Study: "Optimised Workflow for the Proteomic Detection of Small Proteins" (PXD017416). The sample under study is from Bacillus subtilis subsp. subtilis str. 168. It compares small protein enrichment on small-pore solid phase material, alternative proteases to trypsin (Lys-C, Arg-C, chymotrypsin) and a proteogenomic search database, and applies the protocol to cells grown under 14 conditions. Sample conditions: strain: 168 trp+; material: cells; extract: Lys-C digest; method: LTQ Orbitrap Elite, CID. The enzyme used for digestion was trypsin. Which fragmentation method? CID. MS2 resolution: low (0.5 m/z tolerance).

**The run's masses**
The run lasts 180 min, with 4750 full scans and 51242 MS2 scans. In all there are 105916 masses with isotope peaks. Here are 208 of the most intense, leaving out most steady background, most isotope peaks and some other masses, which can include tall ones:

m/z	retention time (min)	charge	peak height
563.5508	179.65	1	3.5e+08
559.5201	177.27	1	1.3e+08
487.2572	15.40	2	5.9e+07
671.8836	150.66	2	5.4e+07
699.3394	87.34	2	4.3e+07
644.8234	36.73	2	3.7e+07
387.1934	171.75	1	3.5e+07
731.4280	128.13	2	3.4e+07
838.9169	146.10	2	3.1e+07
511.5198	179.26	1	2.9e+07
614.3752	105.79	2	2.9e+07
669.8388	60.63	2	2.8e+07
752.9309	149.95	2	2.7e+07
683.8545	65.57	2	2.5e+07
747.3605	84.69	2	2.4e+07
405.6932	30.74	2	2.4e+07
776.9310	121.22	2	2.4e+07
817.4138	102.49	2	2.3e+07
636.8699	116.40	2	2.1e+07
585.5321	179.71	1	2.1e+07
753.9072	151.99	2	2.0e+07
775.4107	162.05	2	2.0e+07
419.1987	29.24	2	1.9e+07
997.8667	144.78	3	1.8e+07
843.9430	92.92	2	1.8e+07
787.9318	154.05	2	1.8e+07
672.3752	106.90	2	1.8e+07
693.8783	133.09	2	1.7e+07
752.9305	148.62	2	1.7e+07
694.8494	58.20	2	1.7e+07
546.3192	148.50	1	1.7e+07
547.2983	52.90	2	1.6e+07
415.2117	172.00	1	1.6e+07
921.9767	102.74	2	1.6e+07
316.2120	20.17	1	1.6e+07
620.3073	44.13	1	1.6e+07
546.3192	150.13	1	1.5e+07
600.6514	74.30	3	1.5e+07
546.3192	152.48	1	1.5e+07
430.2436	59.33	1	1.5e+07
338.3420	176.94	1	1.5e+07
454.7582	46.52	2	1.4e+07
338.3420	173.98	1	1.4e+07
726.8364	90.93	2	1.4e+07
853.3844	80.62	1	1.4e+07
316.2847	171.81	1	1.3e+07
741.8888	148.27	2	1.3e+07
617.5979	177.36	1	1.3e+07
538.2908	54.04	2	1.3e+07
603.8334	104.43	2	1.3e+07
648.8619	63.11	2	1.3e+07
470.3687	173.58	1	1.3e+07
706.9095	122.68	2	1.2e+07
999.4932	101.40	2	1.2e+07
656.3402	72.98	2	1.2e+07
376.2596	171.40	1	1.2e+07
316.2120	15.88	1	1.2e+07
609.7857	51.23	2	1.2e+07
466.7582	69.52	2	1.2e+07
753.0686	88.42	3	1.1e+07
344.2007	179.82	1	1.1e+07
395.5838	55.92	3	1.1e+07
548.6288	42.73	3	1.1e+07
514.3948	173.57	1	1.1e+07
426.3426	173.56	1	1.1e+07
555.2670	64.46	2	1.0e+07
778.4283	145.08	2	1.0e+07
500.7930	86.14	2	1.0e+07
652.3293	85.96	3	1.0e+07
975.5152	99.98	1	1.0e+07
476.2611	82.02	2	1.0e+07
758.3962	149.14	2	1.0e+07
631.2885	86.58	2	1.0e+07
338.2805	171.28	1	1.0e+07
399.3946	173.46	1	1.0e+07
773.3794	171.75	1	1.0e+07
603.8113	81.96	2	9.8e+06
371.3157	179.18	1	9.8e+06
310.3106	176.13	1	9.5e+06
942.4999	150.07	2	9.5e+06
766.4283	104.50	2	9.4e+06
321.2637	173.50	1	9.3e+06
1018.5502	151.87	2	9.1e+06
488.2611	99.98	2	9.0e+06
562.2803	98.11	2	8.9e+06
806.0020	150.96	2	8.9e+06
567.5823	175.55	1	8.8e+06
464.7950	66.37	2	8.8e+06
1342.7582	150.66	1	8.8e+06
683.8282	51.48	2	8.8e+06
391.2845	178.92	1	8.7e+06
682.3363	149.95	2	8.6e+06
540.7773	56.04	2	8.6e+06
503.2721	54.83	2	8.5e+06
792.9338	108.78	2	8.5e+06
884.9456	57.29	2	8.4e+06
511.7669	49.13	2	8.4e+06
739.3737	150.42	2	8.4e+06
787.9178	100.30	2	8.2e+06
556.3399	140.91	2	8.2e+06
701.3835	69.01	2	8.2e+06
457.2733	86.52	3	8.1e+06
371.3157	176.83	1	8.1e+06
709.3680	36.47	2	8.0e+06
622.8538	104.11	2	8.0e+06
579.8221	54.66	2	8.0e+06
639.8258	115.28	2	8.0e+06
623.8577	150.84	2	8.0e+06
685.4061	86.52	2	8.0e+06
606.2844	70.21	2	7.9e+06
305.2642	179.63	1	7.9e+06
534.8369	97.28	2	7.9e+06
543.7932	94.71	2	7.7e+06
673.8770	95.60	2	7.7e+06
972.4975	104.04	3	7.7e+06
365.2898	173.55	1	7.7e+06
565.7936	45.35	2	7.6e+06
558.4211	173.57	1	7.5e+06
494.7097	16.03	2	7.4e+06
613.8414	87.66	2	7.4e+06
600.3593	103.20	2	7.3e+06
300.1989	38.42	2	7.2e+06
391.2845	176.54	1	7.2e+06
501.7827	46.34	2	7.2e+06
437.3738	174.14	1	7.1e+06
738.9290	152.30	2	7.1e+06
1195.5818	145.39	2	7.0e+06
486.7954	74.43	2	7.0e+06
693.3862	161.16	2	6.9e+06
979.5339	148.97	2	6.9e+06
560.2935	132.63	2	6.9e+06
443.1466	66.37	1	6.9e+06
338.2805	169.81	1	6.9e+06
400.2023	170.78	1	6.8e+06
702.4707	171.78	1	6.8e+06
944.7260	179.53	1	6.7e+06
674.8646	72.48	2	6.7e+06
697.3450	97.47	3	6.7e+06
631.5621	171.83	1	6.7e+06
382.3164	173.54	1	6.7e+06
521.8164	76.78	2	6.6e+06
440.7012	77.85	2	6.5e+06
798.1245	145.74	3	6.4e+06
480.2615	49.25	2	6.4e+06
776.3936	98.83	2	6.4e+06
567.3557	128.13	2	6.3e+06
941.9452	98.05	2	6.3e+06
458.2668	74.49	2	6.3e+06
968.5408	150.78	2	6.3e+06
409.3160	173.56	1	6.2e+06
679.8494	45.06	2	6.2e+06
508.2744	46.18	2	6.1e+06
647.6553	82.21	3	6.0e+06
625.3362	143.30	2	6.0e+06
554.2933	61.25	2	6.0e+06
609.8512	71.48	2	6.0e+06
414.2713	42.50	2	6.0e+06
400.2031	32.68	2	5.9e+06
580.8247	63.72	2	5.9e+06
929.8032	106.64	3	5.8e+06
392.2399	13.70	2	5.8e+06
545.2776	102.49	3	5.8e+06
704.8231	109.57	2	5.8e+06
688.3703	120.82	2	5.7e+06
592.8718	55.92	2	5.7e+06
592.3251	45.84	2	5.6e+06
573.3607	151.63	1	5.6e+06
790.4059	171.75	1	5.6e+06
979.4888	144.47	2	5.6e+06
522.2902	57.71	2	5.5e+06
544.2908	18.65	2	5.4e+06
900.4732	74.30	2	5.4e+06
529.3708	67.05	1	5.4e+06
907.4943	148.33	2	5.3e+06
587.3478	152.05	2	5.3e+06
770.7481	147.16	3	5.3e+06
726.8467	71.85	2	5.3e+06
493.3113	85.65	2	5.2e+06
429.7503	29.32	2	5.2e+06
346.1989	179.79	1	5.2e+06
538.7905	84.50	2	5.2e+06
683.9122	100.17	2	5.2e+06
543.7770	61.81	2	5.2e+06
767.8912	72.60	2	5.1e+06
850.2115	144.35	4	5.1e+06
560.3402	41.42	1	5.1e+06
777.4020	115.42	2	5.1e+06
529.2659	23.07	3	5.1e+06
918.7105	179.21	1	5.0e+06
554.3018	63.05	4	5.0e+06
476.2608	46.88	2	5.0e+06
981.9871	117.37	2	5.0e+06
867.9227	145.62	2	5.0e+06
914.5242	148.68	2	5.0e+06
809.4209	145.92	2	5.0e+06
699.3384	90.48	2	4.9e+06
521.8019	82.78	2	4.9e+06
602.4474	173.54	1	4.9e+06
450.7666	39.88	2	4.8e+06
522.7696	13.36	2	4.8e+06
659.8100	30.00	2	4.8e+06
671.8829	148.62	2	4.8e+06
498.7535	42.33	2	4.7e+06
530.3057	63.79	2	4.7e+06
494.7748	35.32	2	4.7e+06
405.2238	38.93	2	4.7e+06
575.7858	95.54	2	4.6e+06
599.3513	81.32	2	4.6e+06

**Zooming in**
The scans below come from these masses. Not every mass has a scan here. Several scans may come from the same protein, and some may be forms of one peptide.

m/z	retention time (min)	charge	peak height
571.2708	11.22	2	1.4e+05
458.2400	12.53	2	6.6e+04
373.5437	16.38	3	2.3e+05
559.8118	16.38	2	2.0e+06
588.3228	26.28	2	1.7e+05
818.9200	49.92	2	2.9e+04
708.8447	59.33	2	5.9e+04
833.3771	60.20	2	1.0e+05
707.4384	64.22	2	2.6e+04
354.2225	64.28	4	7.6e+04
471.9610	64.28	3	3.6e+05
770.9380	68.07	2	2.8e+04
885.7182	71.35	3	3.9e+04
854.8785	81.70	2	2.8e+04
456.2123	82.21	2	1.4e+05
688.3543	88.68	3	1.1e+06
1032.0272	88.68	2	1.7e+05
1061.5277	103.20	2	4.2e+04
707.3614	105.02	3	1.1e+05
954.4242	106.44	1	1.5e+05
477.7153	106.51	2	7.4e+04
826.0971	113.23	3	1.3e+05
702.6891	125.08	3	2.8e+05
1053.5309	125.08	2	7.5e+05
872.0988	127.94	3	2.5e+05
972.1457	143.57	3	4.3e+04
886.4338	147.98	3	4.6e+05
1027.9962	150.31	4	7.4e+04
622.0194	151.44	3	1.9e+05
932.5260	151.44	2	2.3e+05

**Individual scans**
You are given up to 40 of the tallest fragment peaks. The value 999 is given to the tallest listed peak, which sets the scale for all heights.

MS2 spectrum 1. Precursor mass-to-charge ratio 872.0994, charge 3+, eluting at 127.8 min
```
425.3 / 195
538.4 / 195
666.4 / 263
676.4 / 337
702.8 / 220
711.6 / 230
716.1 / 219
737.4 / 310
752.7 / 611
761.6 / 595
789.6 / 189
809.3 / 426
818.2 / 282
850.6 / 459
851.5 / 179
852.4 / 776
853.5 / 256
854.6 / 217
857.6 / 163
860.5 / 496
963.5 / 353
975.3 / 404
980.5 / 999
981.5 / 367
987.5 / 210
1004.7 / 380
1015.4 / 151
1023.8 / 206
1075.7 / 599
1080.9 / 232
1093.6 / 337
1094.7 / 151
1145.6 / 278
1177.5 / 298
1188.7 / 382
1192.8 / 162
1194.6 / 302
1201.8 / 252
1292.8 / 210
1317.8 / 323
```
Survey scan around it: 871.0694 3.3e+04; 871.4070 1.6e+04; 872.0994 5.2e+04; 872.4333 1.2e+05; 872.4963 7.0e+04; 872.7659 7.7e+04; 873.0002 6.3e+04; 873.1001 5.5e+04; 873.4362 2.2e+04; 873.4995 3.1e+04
Interpreted peaks:
666.4,y5
737.4,y6 +A
852.4,y7 +D
980.5,y8 +Q
1093.6,y9 +L
1194.6,y10 +T
1023.8,y17²⁺
1080.9,y18²⁺ +N
1201.8,y20²⁺ +EI
1145.6,b10
1292.8,b11 +F
761.6,b13²⁺ +QT
818.2,b14²⁺ +L
1192.8,y20-H2O²⁺
975.3,y16²⁺ or b17²⁺
1177.5,b20²⁺ or y10-NH3
853.5,y7 iso1
981.5,y8 iso1
1094.7,y9 iso1
Best candidate: VLEINPNHEVFQTLQDAFEQDK [confident]
Protein: Chaperone protein HtpG (htpG, P46208)

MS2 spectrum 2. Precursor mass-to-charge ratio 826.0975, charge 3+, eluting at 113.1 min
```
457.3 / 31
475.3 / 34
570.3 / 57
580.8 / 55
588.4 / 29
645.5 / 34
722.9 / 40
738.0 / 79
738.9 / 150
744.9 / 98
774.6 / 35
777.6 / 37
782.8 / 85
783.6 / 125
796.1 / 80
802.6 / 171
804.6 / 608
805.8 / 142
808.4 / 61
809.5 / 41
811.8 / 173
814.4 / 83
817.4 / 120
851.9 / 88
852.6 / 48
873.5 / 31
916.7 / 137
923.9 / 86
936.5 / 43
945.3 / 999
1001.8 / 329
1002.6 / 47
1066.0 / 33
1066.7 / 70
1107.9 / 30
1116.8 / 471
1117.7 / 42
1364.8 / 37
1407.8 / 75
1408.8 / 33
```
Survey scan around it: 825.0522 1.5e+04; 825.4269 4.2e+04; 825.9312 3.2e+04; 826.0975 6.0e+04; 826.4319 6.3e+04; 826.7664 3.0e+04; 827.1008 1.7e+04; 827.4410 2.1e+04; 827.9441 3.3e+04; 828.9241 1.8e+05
Interpreted peaks:
580.8,y9²⁺
738.0,y12²⁺ +NAE
802.6,y13²⁺ +E
851.9,y14²⁺ +V
916.7,y15²⁺ +E
945.3,y16²⁺ +G
1001.8,y17²⁺ +I
1066.0,y18²⁺ +E
1116.8,y19²⁺ +T
744.9,y19³⁺
782.8,y20³⁺ +L
475.3,b4
588.4,b5 +I
873.5,b8 +GEV
923.9,b16²⁺
738.9,y19-H2O³⁺
457.3,b4-H2O
570.3,b5-H2O
Best candidate: MLTEIGEVENAEPYIRAK(+43.01)LEK [likely]
Protein: Citrate synthase 2 (citZ, P39120), if the peptide is right

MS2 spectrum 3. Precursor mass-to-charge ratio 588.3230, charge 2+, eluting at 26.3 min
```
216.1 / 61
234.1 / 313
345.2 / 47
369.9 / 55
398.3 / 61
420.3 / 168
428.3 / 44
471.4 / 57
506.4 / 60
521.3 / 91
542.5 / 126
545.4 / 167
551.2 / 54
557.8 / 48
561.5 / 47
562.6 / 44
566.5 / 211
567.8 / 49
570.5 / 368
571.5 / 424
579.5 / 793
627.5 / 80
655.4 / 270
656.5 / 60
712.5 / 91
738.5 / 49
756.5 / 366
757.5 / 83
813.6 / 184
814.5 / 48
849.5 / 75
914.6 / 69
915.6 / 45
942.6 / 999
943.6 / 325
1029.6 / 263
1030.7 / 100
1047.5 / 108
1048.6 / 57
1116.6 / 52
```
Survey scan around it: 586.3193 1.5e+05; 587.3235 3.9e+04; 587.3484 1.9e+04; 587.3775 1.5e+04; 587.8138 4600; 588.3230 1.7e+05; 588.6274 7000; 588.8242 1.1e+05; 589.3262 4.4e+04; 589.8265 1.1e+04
Interpreted peaks:
234.1,y2 +SK
420.3,y4 +GE
521.3,y5 +T
849.5,y8 +TNL
428.3,b3 +(+57.02)-RLT
542.5,b4 +N
655.4,b5 +L
756.5,b6 +T
813.6,b7 +G
942.6,b8 +E
1029.6,b9 +S
216.1,y2-H2O
345.2,y3-H2O
738.5,b6-H2O
627.5,a5
914.6,a8
579.5,p-H2O²⁺
656.5,b5 iso1
757.5,b6 iso1
814.5,b7 iso1
943.6,b8 iso1
1030.7,b9 iso1
Best candidate: (+57.02)-RLTNLTGESK [likely]
Protein: Citrate synthase 2 (citZ, P39120), if the peptide is right

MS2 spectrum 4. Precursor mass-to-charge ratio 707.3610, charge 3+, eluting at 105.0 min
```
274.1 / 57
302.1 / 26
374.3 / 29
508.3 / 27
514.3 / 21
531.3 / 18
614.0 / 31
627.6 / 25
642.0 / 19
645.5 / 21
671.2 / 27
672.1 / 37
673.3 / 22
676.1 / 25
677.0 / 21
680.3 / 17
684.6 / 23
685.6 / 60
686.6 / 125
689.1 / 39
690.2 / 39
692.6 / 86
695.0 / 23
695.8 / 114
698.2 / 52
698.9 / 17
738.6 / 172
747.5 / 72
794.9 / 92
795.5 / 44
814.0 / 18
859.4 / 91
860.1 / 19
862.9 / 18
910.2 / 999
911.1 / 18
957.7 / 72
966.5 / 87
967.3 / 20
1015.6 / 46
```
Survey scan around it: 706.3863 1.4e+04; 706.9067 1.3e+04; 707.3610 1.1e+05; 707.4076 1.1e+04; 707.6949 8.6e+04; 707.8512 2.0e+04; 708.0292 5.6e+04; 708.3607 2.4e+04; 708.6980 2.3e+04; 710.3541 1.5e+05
Interpreted peaks:
374.3,y3 +RAK
747.5,y6 +PYI
738.6,y13²⁺
794.9,y14²⁺ +I
910.2,y16²⁺ +TE
966.5,y17²⁺ +L
302.1,b2 +(+57.02)-ML
514.3,b4-H2O
614.0,b11-H2O²⁺
274.1,a2
859.4,y15²⁺ or y7-NH3
Best candidate: (+57.02)-MLTEIGEVENAEPYIRAK [possible]
Protein: Citrate synthase 2 (citZ, P39120), if the peptide is right

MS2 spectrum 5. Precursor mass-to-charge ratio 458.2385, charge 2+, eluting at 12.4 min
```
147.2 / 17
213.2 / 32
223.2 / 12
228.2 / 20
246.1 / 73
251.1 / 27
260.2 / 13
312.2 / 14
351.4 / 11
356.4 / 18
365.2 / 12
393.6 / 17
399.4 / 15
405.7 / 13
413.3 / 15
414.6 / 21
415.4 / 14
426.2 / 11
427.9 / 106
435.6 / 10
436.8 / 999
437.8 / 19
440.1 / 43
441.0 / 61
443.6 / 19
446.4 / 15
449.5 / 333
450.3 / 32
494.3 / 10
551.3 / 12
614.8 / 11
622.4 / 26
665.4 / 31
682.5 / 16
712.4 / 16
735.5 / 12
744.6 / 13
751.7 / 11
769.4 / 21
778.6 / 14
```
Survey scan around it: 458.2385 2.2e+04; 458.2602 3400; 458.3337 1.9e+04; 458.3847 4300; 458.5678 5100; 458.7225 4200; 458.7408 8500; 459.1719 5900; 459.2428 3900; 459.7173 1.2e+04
Interpreted peaks:
622.4,y5
769.4,b6
665.4,b5-NH3
449.5,p-H2O²⁺
Best candidate: (+43.01)-HLKEMSK [possible]; or HLK(+43.01)EMSK [unlikely]
Protein: Citrate synthase 2 (citZ, P39120), if the peptide is right

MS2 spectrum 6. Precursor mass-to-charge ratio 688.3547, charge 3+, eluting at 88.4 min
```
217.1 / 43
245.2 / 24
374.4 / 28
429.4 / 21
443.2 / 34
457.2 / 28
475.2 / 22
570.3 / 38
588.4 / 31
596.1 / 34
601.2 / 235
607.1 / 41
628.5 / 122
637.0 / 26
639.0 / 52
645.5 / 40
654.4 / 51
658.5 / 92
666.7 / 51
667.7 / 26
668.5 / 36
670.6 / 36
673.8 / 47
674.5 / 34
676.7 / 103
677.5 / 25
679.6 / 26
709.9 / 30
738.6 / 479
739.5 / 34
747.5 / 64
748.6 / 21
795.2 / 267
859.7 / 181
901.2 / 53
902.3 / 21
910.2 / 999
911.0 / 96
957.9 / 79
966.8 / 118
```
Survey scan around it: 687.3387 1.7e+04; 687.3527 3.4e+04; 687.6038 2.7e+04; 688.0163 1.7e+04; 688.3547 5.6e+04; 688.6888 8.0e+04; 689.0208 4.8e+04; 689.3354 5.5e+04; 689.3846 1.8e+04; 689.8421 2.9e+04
Interpreted peaks:
747.5,y6
596.1,y10²⁺
709.9,y12²⁺ +EV
738.6,y13²⁺ +G
795.2,y14²⁺ +I
859.7,y15²⁺ +E
910.2,y16²⁺ +T
966.8,y17²⁺ +L
245.2,b2 +ML
475.2,b4 +TE
588.4,b5 +I
658.5,b12²⁺
601.2,y16-H2O³⁺
457.2,b4-H2O
570.3,b5-H2O
217.1,a2
748.6,y6 iso1
Best candidate: MLTEIGEVENAEPYIRAK [confident]
Protein: Citrate synthase 2 (citZ, P39120)

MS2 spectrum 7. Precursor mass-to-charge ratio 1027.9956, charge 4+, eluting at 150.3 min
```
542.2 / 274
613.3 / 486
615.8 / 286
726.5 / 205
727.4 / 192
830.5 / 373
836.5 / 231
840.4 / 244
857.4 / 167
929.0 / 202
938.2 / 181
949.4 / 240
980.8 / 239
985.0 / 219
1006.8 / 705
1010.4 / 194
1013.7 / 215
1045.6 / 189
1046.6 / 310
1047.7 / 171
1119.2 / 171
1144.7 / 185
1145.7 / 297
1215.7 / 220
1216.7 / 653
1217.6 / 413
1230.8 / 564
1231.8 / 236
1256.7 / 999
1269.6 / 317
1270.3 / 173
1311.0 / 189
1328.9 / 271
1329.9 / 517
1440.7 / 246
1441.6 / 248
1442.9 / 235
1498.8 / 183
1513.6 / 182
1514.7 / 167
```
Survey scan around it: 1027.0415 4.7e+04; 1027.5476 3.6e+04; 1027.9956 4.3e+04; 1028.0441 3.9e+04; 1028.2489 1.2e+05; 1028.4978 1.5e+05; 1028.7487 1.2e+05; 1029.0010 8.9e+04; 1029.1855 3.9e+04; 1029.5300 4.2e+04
Interpreted peaks: no assignments
Best candidate: not identified

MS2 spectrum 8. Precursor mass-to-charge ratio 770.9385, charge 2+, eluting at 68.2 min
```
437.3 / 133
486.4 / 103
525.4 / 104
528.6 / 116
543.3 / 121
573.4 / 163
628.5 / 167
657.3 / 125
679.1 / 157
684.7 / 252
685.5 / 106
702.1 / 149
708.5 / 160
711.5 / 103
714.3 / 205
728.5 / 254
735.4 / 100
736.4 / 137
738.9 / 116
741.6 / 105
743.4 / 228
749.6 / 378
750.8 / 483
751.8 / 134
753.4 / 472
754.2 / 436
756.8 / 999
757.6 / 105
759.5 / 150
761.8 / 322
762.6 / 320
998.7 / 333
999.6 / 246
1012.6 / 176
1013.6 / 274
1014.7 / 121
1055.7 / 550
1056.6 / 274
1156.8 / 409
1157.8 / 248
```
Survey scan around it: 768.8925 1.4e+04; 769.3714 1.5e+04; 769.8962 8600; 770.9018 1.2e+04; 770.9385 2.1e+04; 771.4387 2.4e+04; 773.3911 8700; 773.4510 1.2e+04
Interpreted peaks:
573.4,y6
743.4,y8 +GI
998.7,y11 +PGT
1055.7,y12 +G
528.6,y12²⁺
1156.8,y13 +T
628.5,y14²⁺ +V
486.4,b5
543.3,b6 +G
525.4,b6-H2O
761.8,p-H2O²⁺
999.6,y11 iso1
1056.6,y12 iso1
1157.8,y13 iso1
Best candidate: TALVTGPGTGIGQGIAK [probable]
Protein: 2-dehydro-3-deoxy-D-gluconate 5-dehydrogenase (kduD, P50842)

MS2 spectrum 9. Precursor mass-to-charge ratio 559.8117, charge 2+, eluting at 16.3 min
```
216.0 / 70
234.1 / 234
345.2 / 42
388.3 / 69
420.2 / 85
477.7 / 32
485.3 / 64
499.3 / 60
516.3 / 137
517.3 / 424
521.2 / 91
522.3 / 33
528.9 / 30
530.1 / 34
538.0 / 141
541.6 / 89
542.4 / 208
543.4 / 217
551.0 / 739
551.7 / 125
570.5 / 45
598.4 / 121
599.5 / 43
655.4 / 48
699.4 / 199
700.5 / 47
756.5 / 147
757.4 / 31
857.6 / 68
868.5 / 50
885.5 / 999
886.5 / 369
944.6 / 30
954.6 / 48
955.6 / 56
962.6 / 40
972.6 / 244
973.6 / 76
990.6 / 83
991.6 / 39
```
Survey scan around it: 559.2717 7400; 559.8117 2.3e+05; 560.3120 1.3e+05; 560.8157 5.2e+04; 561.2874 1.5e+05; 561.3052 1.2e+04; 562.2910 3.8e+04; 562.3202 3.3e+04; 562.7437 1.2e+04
Interpreted peaks:
234.1,y2 +SK
420.2,y4 +GE
521.2,y5 +T
962.6,y9
485.3,b4
598.4,b5 +L
699.4,b6 +T
756.5,b7 +G
885.5,b8 +E
972.6,b9 +S
345.2,y3-H2O
868.5,b8-NH3
954.6,b9-H2O
551.0,p-H2O²⁺
522.3,y5 iso1
599.5,b5 iso1
700.5,b6 iso1
757.4,b7 iso1
886.5,b8 iso1
973.6,b9 iso1
Best candidate: RLTNLTGESK [confident]
Protein: Citrate synthase 2 (citZ, P39120)

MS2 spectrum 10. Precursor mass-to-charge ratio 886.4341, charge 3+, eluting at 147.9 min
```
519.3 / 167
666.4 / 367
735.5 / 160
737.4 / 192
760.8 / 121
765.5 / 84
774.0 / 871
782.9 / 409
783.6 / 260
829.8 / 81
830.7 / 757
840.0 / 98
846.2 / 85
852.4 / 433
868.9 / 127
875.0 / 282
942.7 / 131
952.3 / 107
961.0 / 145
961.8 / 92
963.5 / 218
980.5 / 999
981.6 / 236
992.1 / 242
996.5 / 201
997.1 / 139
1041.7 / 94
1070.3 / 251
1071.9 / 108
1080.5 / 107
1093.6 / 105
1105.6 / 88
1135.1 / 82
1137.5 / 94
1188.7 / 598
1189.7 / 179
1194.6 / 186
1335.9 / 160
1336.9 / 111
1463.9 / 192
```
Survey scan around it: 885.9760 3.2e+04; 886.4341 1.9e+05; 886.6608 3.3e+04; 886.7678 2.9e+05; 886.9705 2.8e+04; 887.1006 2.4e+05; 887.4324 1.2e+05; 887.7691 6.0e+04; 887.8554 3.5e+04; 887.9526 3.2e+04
Compared with scan 1, the neutral mass is about 43.00 Da heavier. Shared peaks include that scan's y5, y6, y7, y8, y9, y10 and y18²⁺. Shifted by that mass, divided by the ion's charge: that scan's b10 to 1188.7, b13²⁺ to 782.9.
Interpreted peaks:
519.3,y4
666.4,y5 +F
737.4,y6 +A
852.4,y7 +D
980.5,y8 +Q
1093.6,y9 +L
1194.6,y10 +T
735.5,y12²⁺ +FQ
1080.5,y18²⁺
1137.5,y19²⁺ +I
1188.7,b10
1463.9,b12 +FQ
782.9,b13²⁺ +T
961.0,b16²⁺ +LQD
996.5,b17²⁺ +A
1070.3,b18²⁺ +F
963.5,y8-NH3
774.0,b13-H2O²⁺
830.7,b14-H2O²⁺
981.6,y8 iso1
1189.7,b10 iso1
Best candidate: (+43.01)-VLEINPNHEVFQTLQDAFEQDK [likely]
Protein: Chaperone protein HtpG (htpG, P46208), if the peptide is right

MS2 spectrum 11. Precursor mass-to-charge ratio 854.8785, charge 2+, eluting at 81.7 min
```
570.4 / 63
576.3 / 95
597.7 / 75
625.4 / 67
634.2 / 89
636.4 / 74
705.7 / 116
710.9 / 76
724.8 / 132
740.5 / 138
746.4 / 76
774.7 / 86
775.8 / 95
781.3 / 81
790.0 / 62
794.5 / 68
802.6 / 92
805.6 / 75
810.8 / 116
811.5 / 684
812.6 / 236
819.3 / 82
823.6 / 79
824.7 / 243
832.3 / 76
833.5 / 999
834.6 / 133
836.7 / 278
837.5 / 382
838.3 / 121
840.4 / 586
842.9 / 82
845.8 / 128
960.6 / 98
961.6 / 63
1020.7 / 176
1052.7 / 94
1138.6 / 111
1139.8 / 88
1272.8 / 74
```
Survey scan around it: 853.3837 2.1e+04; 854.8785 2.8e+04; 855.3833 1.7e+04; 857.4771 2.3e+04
Interpreted peaks:
634.2,y5
1020.7,y9
740.5,y14²⁺
790.0,y15²⁺ +V
576.3,b6
746.4,b8 +LG
832.3,y7-H2O
845.8,p-H2O²⁺
Best candidate: (+43.01)-SVSSGDLGIDTDEDQK [possible]
Protein: Chaperone protein HtpG (htpG, P46208), if the peptide is right

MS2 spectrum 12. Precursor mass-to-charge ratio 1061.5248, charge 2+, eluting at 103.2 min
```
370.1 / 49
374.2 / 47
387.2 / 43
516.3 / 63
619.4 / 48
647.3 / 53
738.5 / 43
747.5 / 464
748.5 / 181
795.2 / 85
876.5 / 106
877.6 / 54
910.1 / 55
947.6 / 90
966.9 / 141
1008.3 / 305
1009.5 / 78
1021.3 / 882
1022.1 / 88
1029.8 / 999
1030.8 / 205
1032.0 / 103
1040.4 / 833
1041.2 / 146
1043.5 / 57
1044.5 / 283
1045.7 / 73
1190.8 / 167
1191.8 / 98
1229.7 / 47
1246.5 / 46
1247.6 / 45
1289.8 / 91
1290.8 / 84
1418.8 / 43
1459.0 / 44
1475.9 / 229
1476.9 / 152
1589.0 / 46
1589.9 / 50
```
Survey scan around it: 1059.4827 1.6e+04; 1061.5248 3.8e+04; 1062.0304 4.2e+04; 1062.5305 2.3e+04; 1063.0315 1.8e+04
Compared with scan 6, this peptide measures about 58.99 Da heavier. Recurring here: that scan's y6, y13²⁺, y14²⁺, y16²⁺ and y17²⁺. Moved by the same mass: scan 6's b5 to 647.3.
Interpreted peaks:
374.2,y3 +RAK
747.5,y6 +PYI
876.5,y7 +E
947.6,y8 +A
1190.8,y10 +EN
1289.8,y11 +V
1418.8,y12 +E
1475.9,y13 +G
738.5,y13²⁺
1589.0,y14 +I
795.2,y14²⁺
910.1,y16²⁺ +TE
966.9,y17²⁺ +L
647.3,b5
1246.5,b11
1459.0,y13-NH3
387.2,b3-H2O
516.3,b4-H2O
1229.7,b11-NH3
619.4,a5
1044.5,y9-NH3 or b9-NH3
748.5,y6 iso1
877.6,y7 iso1
1191.8,y10 iso1
1247.6,b11 iso1
1290.8,y11 iso1
1476.9,y13 iso1
1589.9,y14 iso1
Best candidate: (+43.01)-M(+15.99)LTEIGEVENAEPYIRAK [probable]
Protein: Citrate synthase 2 (citZ, P39120)

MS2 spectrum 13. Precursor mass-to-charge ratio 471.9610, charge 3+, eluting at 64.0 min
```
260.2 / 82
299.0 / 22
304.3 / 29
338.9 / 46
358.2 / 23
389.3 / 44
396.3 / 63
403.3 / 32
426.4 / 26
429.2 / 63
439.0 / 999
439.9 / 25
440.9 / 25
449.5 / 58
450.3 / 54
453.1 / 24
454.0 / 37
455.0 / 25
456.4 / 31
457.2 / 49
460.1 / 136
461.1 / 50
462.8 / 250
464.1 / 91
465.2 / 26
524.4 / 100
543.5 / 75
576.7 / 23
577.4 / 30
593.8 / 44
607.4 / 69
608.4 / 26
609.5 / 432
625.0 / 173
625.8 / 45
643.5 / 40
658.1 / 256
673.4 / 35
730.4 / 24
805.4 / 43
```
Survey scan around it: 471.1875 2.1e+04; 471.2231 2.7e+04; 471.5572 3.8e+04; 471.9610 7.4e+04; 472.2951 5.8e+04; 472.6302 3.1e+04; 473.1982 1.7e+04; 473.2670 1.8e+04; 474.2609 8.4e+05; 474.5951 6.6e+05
Interpreted peaks:
524.4,y9²⁺
609.5,y11²⁺ +GL
658.1,y12²⁺ +P
260.2,b6-H2O²⁺
439.0,y12³⁺ or y7²⁺
Best candidate: VPGLVAAFSRIRK [probable]
Protein: Citrate synthase 2 (citZ, P39120)

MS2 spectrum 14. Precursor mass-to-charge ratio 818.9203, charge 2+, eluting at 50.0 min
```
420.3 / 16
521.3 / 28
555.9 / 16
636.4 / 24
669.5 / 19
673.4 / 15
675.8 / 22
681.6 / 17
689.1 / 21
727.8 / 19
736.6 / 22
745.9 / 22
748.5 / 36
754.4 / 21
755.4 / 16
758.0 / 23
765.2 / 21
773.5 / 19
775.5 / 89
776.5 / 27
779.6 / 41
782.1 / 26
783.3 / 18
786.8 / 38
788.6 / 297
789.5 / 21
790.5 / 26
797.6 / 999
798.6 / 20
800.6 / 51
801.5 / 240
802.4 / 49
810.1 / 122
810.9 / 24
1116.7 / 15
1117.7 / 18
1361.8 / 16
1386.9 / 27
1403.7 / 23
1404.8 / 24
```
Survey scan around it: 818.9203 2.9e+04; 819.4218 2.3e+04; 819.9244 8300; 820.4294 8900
Interpreted peaks: no assignments
Best candidate: no confident match

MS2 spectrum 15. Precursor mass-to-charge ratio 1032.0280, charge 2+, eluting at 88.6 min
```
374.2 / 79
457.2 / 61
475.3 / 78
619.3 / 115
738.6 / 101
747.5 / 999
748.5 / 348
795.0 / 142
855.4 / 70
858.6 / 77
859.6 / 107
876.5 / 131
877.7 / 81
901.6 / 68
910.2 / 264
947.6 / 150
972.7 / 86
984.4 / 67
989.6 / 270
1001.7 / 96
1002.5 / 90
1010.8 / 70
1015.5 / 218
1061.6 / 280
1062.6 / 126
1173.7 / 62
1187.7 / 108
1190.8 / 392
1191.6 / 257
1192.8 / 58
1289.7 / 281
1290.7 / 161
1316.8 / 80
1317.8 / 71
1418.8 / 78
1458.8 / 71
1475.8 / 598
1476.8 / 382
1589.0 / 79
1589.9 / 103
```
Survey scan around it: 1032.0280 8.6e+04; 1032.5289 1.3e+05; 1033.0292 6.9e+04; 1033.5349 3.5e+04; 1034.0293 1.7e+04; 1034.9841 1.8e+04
Same neutral mass as scan 6, in a different charge state and at about the same time. Shared peaks include scan 6's b4, y6, y13²⁺, y14²⁺ and y16²⁺.
Interpreted peaks:
374.2,y3 +RAK
747.5,y6 +PYI
876.5,y7 +E
947.6,y8 +A
1061.6,y9 +N
1190.8,y10 +E
1289.7,y11 +V
1418.8,y12 +E
1475.8,y13 +G
738.6,y13²⁺
1589.0,y14 +I
795.0,y14²⁺
910.2,y16²⁺ +TE
475.3,b4
1187.7,b11
1316.8,b12 +E
858.6,y7-H2O
1173.7,y10-NH3
1458.8,y13-NH3
457.2,b4-H2O
855.4,b8-H2O
984.4,b9-H2O
859.6,y15²⁺ or y7-NH3
748.5,y6 iso1
877.7,y7 iso1
1062.6,y9 iso1
1191.6,y10 iso1
1290.7,y11 iso1
1317.8,b12 iso1
1476.8,y13 iso1
Best candidate: MLTEIGEVENAEPYIRAK [confident]
Protein: Citrate synthase 2 (citZ, P39120)

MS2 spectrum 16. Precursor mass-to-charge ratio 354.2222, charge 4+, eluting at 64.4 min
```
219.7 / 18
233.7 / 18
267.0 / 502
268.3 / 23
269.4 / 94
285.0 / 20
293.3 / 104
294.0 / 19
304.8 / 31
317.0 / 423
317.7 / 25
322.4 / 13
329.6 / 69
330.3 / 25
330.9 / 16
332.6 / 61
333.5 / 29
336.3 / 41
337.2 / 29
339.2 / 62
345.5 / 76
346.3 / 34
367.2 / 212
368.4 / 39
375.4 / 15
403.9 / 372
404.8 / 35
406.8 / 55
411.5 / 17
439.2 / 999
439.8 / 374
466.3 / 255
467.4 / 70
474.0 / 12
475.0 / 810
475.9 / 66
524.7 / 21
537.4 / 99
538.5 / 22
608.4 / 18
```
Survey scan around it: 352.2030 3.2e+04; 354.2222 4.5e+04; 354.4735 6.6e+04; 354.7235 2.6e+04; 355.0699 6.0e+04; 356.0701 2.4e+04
Interpreted peaks:
403.9,y6²⁺
293.3,y7³⁺ +A
475.0,y8²⁺ +A
317.0,y8³⁺
367.2,b4
466.3,b5 +V
537.4,b6 +A
269.4,b6²⁺
304.8,b7²⁺ +A
439.2,y7²⁺ or y12³⁺
368.4,b4 iso1
467.4,b5 iso1
538.5,b6 iso1
Best candidate: VPGLVAAFSRIRK [confident]
Protein: Citrate synthase 2 (citZ, P39120)

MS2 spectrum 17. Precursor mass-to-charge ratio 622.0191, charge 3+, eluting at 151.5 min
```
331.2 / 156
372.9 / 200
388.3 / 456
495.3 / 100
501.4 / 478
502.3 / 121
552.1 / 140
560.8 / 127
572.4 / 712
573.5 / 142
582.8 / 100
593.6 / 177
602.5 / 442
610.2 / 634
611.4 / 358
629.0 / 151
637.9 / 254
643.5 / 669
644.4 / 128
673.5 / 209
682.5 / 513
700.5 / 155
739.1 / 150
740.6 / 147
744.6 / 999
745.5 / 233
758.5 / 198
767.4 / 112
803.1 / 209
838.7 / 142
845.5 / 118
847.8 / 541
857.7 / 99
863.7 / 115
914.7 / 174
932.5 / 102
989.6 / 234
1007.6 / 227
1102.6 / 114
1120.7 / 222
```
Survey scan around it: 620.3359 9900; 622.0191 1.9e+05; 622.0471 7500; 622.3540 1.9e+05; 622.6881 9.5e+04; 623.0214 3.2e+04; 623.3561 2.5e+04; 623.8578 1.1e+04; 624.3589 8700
Interpreted peaks:
331.2,y3 +ALK
388.3,y4 +G
501.4,y5 +I
572.4,y6 +A
643.5,y7 +A
744.6,y8 +T
372.9,y8²⁺
857.7,y9 +I
914.7,y10 +G
582.8,y12²⁺ +YS
740.6,y15²⁺ +SDI
847.8,y17²⁺ +TL
700.5,b7
863.7,b8 +Y
1007.6,b10 +SG
1120.7,b11 +I
560.8,b11²⁺
682.5,b14²⁺ +TAA
739.1,b15²⁺ +I
767.4,b16²⁺ +G
803.1,b17²⁺ +A
845.5,b8-H2O
932.5,b9-H2O
989.6,b10-H2O
495.3,b10-H2O²⁺
552.1,b11-H2O²⁺
602.5,b12-H2O²⁺
673.5,b14-H2O²⁺
758.5,b16-H2O²⁺
502.3,y5 iso1
573.5,y6 iso1
644.4,y7 iso1
745.5,y8 iso1
Best candidate: VATLSDIYSGITAAIGALK [confident]
Protein: Citrate synthase 2 (citZ, P39120)

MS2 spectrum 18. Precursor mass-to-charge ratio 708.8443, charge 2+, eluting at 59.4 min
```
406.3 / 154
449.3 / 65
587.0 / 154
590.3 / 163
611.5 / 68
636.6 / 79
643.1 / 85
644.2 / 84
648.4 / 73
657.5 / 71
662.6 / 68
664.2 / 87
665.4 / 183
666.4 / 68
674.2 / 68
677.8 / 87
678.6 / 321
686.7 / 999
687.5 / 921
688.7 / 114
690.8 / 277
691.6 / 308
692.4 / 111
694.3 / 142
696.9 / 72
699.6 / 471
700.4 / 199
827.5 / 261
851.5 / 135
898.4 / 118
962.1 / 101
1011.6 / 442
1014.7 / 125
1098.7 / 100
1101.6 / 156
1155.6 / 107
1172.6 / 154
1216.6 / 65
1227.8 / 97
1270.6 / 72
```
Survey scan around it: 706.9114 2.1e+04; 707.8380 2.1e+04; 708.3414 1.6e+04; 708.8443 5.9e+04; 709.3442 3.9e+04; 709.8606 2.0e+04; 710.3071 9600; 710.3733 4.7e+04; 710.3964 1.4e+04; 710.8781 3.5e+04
Interpreted peaks:
851.5,y6
1014.7,y7 +Y
1101.6,y8 +S
1172.6,y9 +A
587.0,y9²⁺
694.3,b6
1270.6,b10
406.3,y3-NH3
1155.6,y9-NH3
699.6,p-H2O²⁺
Best candidate: MLASYQEK(+43.01)EFK [possible]; or MLASYQEKEFK(+43.01) [unlikely]
Protein: Chaperone protein HtpG (htpG, P46208), if the peptide is right

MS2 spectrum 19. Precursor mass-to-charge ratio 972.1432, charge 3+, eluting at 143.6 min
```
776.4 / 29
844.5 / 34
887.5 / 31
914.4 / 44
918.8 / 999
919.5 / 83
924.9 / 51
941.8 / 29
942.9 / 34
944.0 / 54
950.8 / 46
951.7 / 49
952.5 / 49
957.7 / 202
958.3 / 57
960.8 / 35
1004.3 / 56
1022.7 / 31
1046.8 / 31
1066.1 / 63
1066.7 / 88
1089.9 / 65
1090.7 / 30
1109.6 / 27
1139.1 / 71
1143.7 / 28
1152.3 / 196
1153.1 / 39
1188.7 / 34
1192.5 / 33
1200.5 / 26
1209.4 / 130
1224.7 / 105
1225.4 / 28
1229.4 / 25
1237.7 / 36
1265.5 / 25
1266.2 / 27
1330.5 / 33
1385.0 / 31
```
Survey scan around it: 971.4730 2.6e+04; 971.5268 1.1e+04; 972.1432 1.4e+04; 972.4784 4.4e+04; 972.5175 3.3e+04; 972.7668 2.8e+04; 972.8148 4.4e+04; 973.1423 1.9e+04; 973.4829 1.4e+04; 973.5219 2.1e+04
Interpreted peaks:
1109.6,y9
1237.7,y10 +Q
1046.8,y17²⁺
1152.3,y19²⁺ +PN
1209.4,y20²⁺ +N
1330.5,y22²⁺ +EI
960.8,b8
1188.7,b10 +EV
1385.0,b23²⁺
Best candidate: (+43.01)-VLEINPNHEVFQTLQDAFEQDKEK [probable]
Protein: Chaperone protein HtpG (htpG, P46208)

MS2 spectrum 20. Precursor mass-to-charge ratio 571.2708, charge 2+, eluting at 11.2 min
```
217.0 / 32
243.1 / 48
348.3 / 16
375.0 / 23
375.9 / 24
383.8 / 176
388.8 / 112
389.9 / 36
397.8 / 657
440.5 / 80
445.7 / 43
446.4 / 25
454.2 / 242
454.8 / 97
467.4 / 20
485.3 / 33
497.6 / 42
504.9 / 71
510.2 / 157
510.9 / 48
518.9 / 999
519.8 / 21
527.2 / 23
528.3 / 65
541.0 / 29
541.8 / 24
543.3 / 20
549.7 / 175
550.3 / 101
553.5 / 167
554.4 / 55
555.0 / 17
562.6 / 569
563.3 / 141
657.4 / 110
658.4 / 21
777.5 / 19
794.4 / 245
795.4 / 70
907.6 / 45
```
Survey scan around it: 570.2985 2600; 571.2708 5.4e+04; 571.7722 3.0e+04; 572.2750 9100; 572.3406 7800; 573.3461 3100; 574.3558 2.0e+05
Interpreted peaks:
348.3,y3 +IES
485.3,y4 +H
657.4,b5
794.4,b6 +H
397.8,b6²⁺
907.6,b7 +I
518.9,b8²⁺ +E
217.0,y2-H2O
467.4,y4-H2O
553.5,b4-NH3
777.5,b6-NH3
562.6,p-H2O²⁺
658.4,b5 iso1
795.4,b6 iso1
Best candidate: (+43.01)-RQNQSHIES [possible]
Protein: Uncharacterized membrane protein YubF (yubF, O32082), if the peptide is right

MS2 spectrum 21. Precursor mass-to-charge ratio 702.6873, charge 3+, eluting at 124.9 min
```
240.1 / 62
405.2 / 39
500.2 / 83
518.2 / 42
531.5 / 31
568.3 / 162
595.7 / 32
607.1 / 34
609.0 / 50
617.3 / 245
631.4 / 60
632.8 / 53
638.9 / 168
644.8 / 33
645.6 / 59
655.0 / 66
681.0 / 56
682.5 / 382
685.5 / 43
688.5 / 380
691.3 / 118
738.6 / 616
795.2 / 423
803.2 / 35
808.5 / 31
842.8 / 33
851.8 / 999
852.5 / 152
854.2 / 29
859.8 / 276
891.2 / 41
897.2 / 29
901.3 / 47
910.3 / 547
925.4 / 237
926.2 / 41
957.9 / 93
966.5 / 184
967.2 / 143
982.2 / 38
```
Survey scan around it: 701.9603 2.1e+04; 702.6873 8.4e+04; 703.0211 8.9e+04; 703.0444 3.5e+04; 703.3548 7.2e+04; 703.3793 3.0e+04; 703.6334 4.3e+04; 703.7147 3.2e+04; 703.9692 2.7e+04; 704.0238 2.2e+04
Against scan 12, this peptide measures about 15.99 Da lighter. The peaks in common include that scan's y13²⁺, y14²⁺, y16²⁺ and y17²⁺. Shifted by that mass: that scan's b5 to 631.4.
Interpreted peaks:
531.5,y9²⁺
595.7,y10²⁺ +E
645.6,y11²⁺ +V
738.6,y13²⁺ +GE
795.2,y14²⁺ +I
859.8,y15²⁺ +E
910.3,y16²⁺ +T
966.5,y17²⁺ +L
518.2,b4
631.4,b5 +I
688.5,b6 +G
638.9,y17-H2O³⁺
500.2,b4-H2O
957.9,y17-H2O²⁺ or y17-NH3²⁺
Best candidate: (+43.01)-MLTEIGEVENAEPYIRAK [probable]
Protein: Citrate synthase 2 (citZ, P39120)

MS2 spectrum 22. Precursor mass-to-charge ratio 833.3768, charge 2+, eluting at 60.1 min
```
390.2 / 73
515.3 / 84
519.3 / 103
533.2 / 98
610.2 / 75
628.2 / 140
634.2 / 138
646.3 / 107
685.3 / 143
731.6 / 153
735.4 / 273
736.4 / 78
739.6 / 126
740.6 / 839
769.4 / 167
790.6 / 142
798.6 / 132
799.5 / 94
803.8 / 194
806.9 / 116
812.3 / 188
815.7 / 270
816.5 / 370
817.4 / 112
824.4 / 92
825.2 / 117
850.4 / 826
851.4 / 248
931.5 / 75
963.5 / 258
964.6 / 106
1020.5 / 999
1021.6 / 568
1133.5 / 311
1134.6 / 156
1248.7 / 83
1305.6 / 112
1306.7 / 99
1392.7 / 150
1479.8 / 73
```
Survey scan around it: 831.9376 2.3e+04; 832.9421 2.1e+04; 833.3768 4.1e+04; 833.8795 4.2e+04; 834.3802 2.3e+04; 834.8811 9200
Interpreted peaks:
519.3,y4
634.2,y5 +D
735.4,y6 +T
850.4,y7 +D
963.5,y8 +I
1020.5,y9 +G
1133.5,y10 +L
1248.7,y11 +D
1305.6,y12 +G
1392.7,y13 +S
1479.8,y14 +S
740.6,y14²⁺
533.2,b6
646.3,b7 +L
816.5,b9 +GI
931.5,b10 +D
515.3,b6-H2O
628.2,b7-H2O
685.3,b8-H2O
824.4,p-H2O²⁺
736.4,y6 iso1
817.4,b9 iso1
851.4,y7 iso1
964.6,y8 iso1
1021.6,y9 iso1
1134.6,y10 iso1
1306.7,y12 iso1
Best candidate: SVSSGDLGIDTDEDQK [confident]
Protein: Chaperone protein HtpG (htpG, P46208)

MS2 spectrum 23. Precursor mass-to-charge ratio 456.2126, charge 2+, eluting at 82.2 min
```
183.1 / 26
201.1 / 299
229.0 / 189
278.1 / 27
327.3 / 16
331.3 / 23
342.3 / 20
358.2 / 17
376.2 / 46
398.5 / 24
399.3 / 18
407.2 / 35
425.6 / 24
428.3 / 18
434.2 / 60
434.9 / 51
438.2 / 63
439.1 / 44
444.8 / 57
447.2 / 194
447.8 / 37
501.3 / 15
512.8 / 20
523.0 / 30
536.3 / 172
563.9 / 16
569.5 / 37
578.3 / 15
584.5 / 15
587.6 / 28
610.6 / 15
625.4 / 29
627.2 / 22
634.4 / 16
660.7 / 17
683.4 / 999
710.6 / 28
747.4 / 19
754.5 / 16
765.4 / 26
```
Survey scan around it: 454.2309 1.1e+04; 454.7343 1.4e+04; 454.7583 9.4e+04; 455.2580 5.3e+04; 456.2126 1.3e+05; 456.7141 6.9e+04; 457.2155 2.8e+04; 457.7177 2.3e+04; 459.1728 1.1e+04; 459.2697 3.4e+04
Interpreted peaks:
278.1,y2 +MK
407.2,y3 +E
536.3,y4 +E
683.4,y5 +F
342.3,y5²⁺
229.0,b2 +DL
376.2,b3 +F
765.4,b6 +EEM
201.1,a2
447.2,p-H2O²⁺
Best candidate: DLFEEMK [confident]
Protein: Chaperone protein HtpG (htpG, P46208)

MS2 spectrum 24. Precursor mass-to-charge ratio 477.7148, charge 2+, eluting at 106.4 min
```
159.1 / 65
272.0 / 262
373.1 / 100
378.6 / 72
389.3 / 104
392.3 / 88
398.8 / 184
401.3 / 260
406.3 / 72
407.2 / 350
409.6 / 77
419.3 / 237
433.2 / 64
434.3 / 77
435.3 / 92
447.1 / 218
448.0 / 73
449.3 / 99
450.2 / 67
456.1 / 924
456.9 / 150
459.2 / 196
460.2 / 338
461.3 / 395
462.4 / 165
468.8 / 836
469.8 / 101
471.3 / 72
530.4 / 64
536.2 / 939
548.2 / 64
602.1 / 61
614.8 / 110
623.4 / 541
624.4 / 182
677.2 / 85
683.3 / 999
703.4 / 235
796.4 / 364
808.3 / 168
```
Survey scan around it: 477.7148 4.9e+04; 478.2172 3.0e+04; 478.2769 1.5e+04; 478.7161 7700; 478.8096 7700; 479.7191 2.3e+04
Against scan 23, the neutral mass is about 43.00 Da heavier. Recurring here: scan 23's y3, y4 and y5. Shifted by that mass: scan 23's b2 to 272.0, b3 to 419.3, b6 to 808.3.
Interpreted peaks:
407.2,y3 +EMK
536.2,y4 +E
683.3,y5 +F
796.4,y6 +L
398.8,y6²⁺
159.1,b1 +(+43.01)-D
272.0,b2 +L
419.3,b3 +F
548.2,b4 +E
677.2,b5 +E
808.3,b6 +M
401.3,b3-H2O
468.8,p-H2O²⁺
Best candidate: (+43.01)-DLFEEMK [probable]
Protein: Chaperone protein HtpG (htpG, P46208)

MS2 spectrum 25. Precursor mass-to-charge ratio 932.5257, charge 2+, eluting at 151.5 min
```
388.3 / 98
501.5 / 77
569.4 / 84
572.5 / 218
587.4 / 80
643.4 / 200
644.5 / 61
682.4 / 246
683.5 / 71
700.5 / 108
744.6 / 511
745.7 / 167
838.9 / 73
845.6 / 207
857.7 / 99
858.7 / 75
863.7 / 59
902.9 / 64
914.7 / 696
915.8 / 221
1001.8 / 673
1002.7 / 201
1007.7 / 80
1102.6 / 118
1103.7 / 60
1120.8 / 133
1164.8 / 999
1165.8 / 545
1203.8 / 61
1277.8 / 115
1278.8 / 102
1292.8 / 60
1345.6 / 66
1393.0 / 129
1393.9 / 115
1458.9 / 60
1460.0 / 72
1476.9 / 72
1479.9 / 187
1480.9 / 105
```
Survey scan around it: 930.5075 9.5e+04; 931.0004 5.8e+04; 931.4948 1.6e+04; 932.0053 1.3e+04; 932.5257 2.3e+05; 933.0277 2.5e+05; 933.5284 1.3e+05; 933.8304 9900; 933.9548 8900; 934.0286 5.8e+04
Same neutral mass as scan 17, in a different charge state and at about the same time. The peaks in common include that scan's b11, y4, y5, y6, y7, y8, y9 and y10.
Interpreted peaks:
388.3,y4
501.5,y5 +I
572.5,y6 +A
643.4,y7 +A
744.6,y8 +T
857.7,y9 +I
914.7,y10 +G
1001.8,y11 +S
1164.8,y12 +Y
1277.8,y13 +I
1393.0,y14 +D
1479.9,y15 +S
587.4,b6
700.5,b7 +I
863.7,b8 +Y
1007.7,b10 +SG
1120.8,b11 +I
1292.8,b13 +TA
1476.9,b15 +AI
569.4,b6-H2O
682.4,b7-H2O
845.6,b8-H2O
1102.6,b11-H2O
1203.8,b12-H2O
1458.9,b15-H2O
644.5,y7 iso1
745.7,y8 iso1
915.8,y10 iso1
1002.7,y11 iso1
1103.7,b11-H2O iso1
1165.8,y12 iso1
1278.8,y13 iso1
1393.9,y14 iso1
1480.9,y15 iso1
Best candidate: VATLSDIYSGITAAIGALK [confident]
Protein: Citrate synthase 2 (citZ, P39120)

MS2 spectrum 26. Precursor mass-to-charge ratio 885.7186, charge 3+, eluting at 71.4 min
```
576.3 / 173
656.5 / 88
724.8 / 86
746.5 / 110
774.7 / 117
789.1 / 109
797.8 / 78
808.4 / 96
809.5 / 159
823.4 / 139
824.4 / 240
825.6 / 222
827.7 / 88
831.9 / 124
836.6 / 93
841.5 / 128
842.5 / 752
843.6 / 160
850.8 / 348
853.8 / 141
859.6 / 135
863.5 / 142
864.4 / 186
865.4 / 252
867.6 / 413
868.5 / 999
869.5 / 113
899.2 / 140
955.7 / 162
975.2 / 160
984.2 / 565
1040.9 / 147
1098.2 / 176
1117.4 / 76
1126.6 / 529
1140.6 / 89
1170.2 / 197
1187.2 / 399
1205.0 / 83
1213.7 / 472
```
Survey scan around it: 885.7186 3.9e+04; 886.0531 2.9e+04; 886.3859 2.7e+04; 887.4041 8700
Interpreted peaks:
899.2,y15²⁺
955.7,y16²⁺ +I
984.2,y17²⁺ +G
656.5,y17³⁺
1040.9,y18²⁺ +L
1098.2,y19²⁺ +D
1126.6,y20²⁺ +G
1170.2,y21²⁺ +S
1213.7,y22²⁺ +S
809.5,y22³⁺
842.5,y23³⁺ +V
576.3,b6
746.5,b8 +LG
859.6,b9 +I
1117.4,y20-H2O²⁺
841.5,y14²⁺ or b9-H2O
Best candidate: (+43.01)-SVSSGDLGIDTDEDQKQSEEEESK [possible]
Protein: Chaperone protein HtpG (htpG, P46208), if the peptide is right

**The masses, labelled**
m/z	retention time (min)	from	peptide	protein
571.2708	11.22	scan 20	(+43.01)-RQNQSHIES (uncertain)	yubF, if the peptide is right
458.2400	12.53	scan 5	(+43.01)-HLKEMSK (uncertain)	citZ, if the peptide is right
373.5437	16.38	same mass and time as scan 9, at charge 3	RLTNLTGESK	citZ
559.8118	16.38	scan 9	RLTNLTGESK	citZ
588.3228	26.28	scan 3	(+57.02)-RLTNLTGESK (uncertain)	citZ, if the peptide is right
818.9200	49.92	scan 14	unknown	-
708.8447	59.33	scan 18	MLASYQEK(+43.01)EFK (uncertain)	htpG, if the peptide is right
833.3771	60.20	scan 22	SVSSGDLGIDTDEDQK	htpG
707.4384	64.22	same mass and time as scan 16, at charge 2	VPGLVAAFSRIRK	citZ
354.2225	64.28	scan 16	VPGLVAAFSRIRK	citZ
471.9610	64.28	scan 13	VPGLVAAFSRIRK	citZ
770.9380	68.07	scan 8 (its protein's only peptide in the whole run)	TALVTGPGTGIGQGIAK	kduD (rests on one peptide)
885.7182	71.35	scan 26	(+43.01)-SVSSGDLGIDTDEDQKQSEEEESK (only a guess)	htpG, if the peptide is right
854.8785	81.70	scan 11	(+43.01)-SVSSGDLGIDTDEDQK (only a guess)	htpG, if the peptide is right
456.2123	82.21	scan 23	DLFEEMK	htpG
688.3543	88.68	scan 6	MLTEIGEVENAEPYIRAK	citZ
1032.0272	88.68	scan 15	MLTEIGEVENAEPYIRAK	citZ
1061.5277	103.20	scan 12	(+43.01)-M(+15.99)LTEIGEVENAEPYIRAK	citZ
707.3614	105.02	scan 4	(+57.02)-MLTEIGEVENAEPYIRAK (only a guess)	citZ, if the peptide is right
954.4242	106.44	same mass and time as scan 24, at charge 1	(+43.01)-DLFEEMK	htpG
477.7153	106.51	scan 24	(+43.01)-DLFEEMK	htpG
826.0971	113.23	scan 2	MLTEIGEVENAEPYIRAK(+43.01)LEK (uncertain)	citZ, if the peptide is right
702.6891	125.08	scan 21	(+43.01)-MLTEIGEVENAEPYIRAK	citZ
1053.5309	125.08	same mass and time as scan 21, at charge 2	(+43.01)-MLTEIGEVENAEPYIRAK	citZ
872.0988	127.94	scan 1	VLEINPNHEVFQTLQDAFEQDK	htpG
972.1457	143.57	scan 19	(+43.01)-VLEINPNHEVFQTLQDAFEQDKEK	htpG
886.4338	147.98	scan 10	(+43.01)-VLEINPNHEVFQTLQDAFEQDK (uncertain)	htpG, if the peptide is right
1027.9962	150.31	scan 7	unknown	-
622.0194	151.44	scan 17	VATLSDIYSGITAAIGALK	citZ
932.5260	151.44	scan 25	VATLSDIYSGITAAIGALK	citZ

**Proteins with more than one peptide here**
- Scans 1, 19, 22, 23 and 24: 4 peptides of Chaperone protein HtpG (htpG, P46208). These scans cover residues 485-500, 511-517 and 568-591 of its 626 residues. Scans 10, 11, 18 and 26 may belong here too.
- Scans 6, 9, 12, 13, 15, 16, 17, 21 and 25: 4 peptides of Citrate synthase 2 (citZ, P39120). These scans cover residues 127-139, 196-214, 228-245 and 276-285 of its 372 residues. Scans 2, 3, 4 and 5 may belong here too.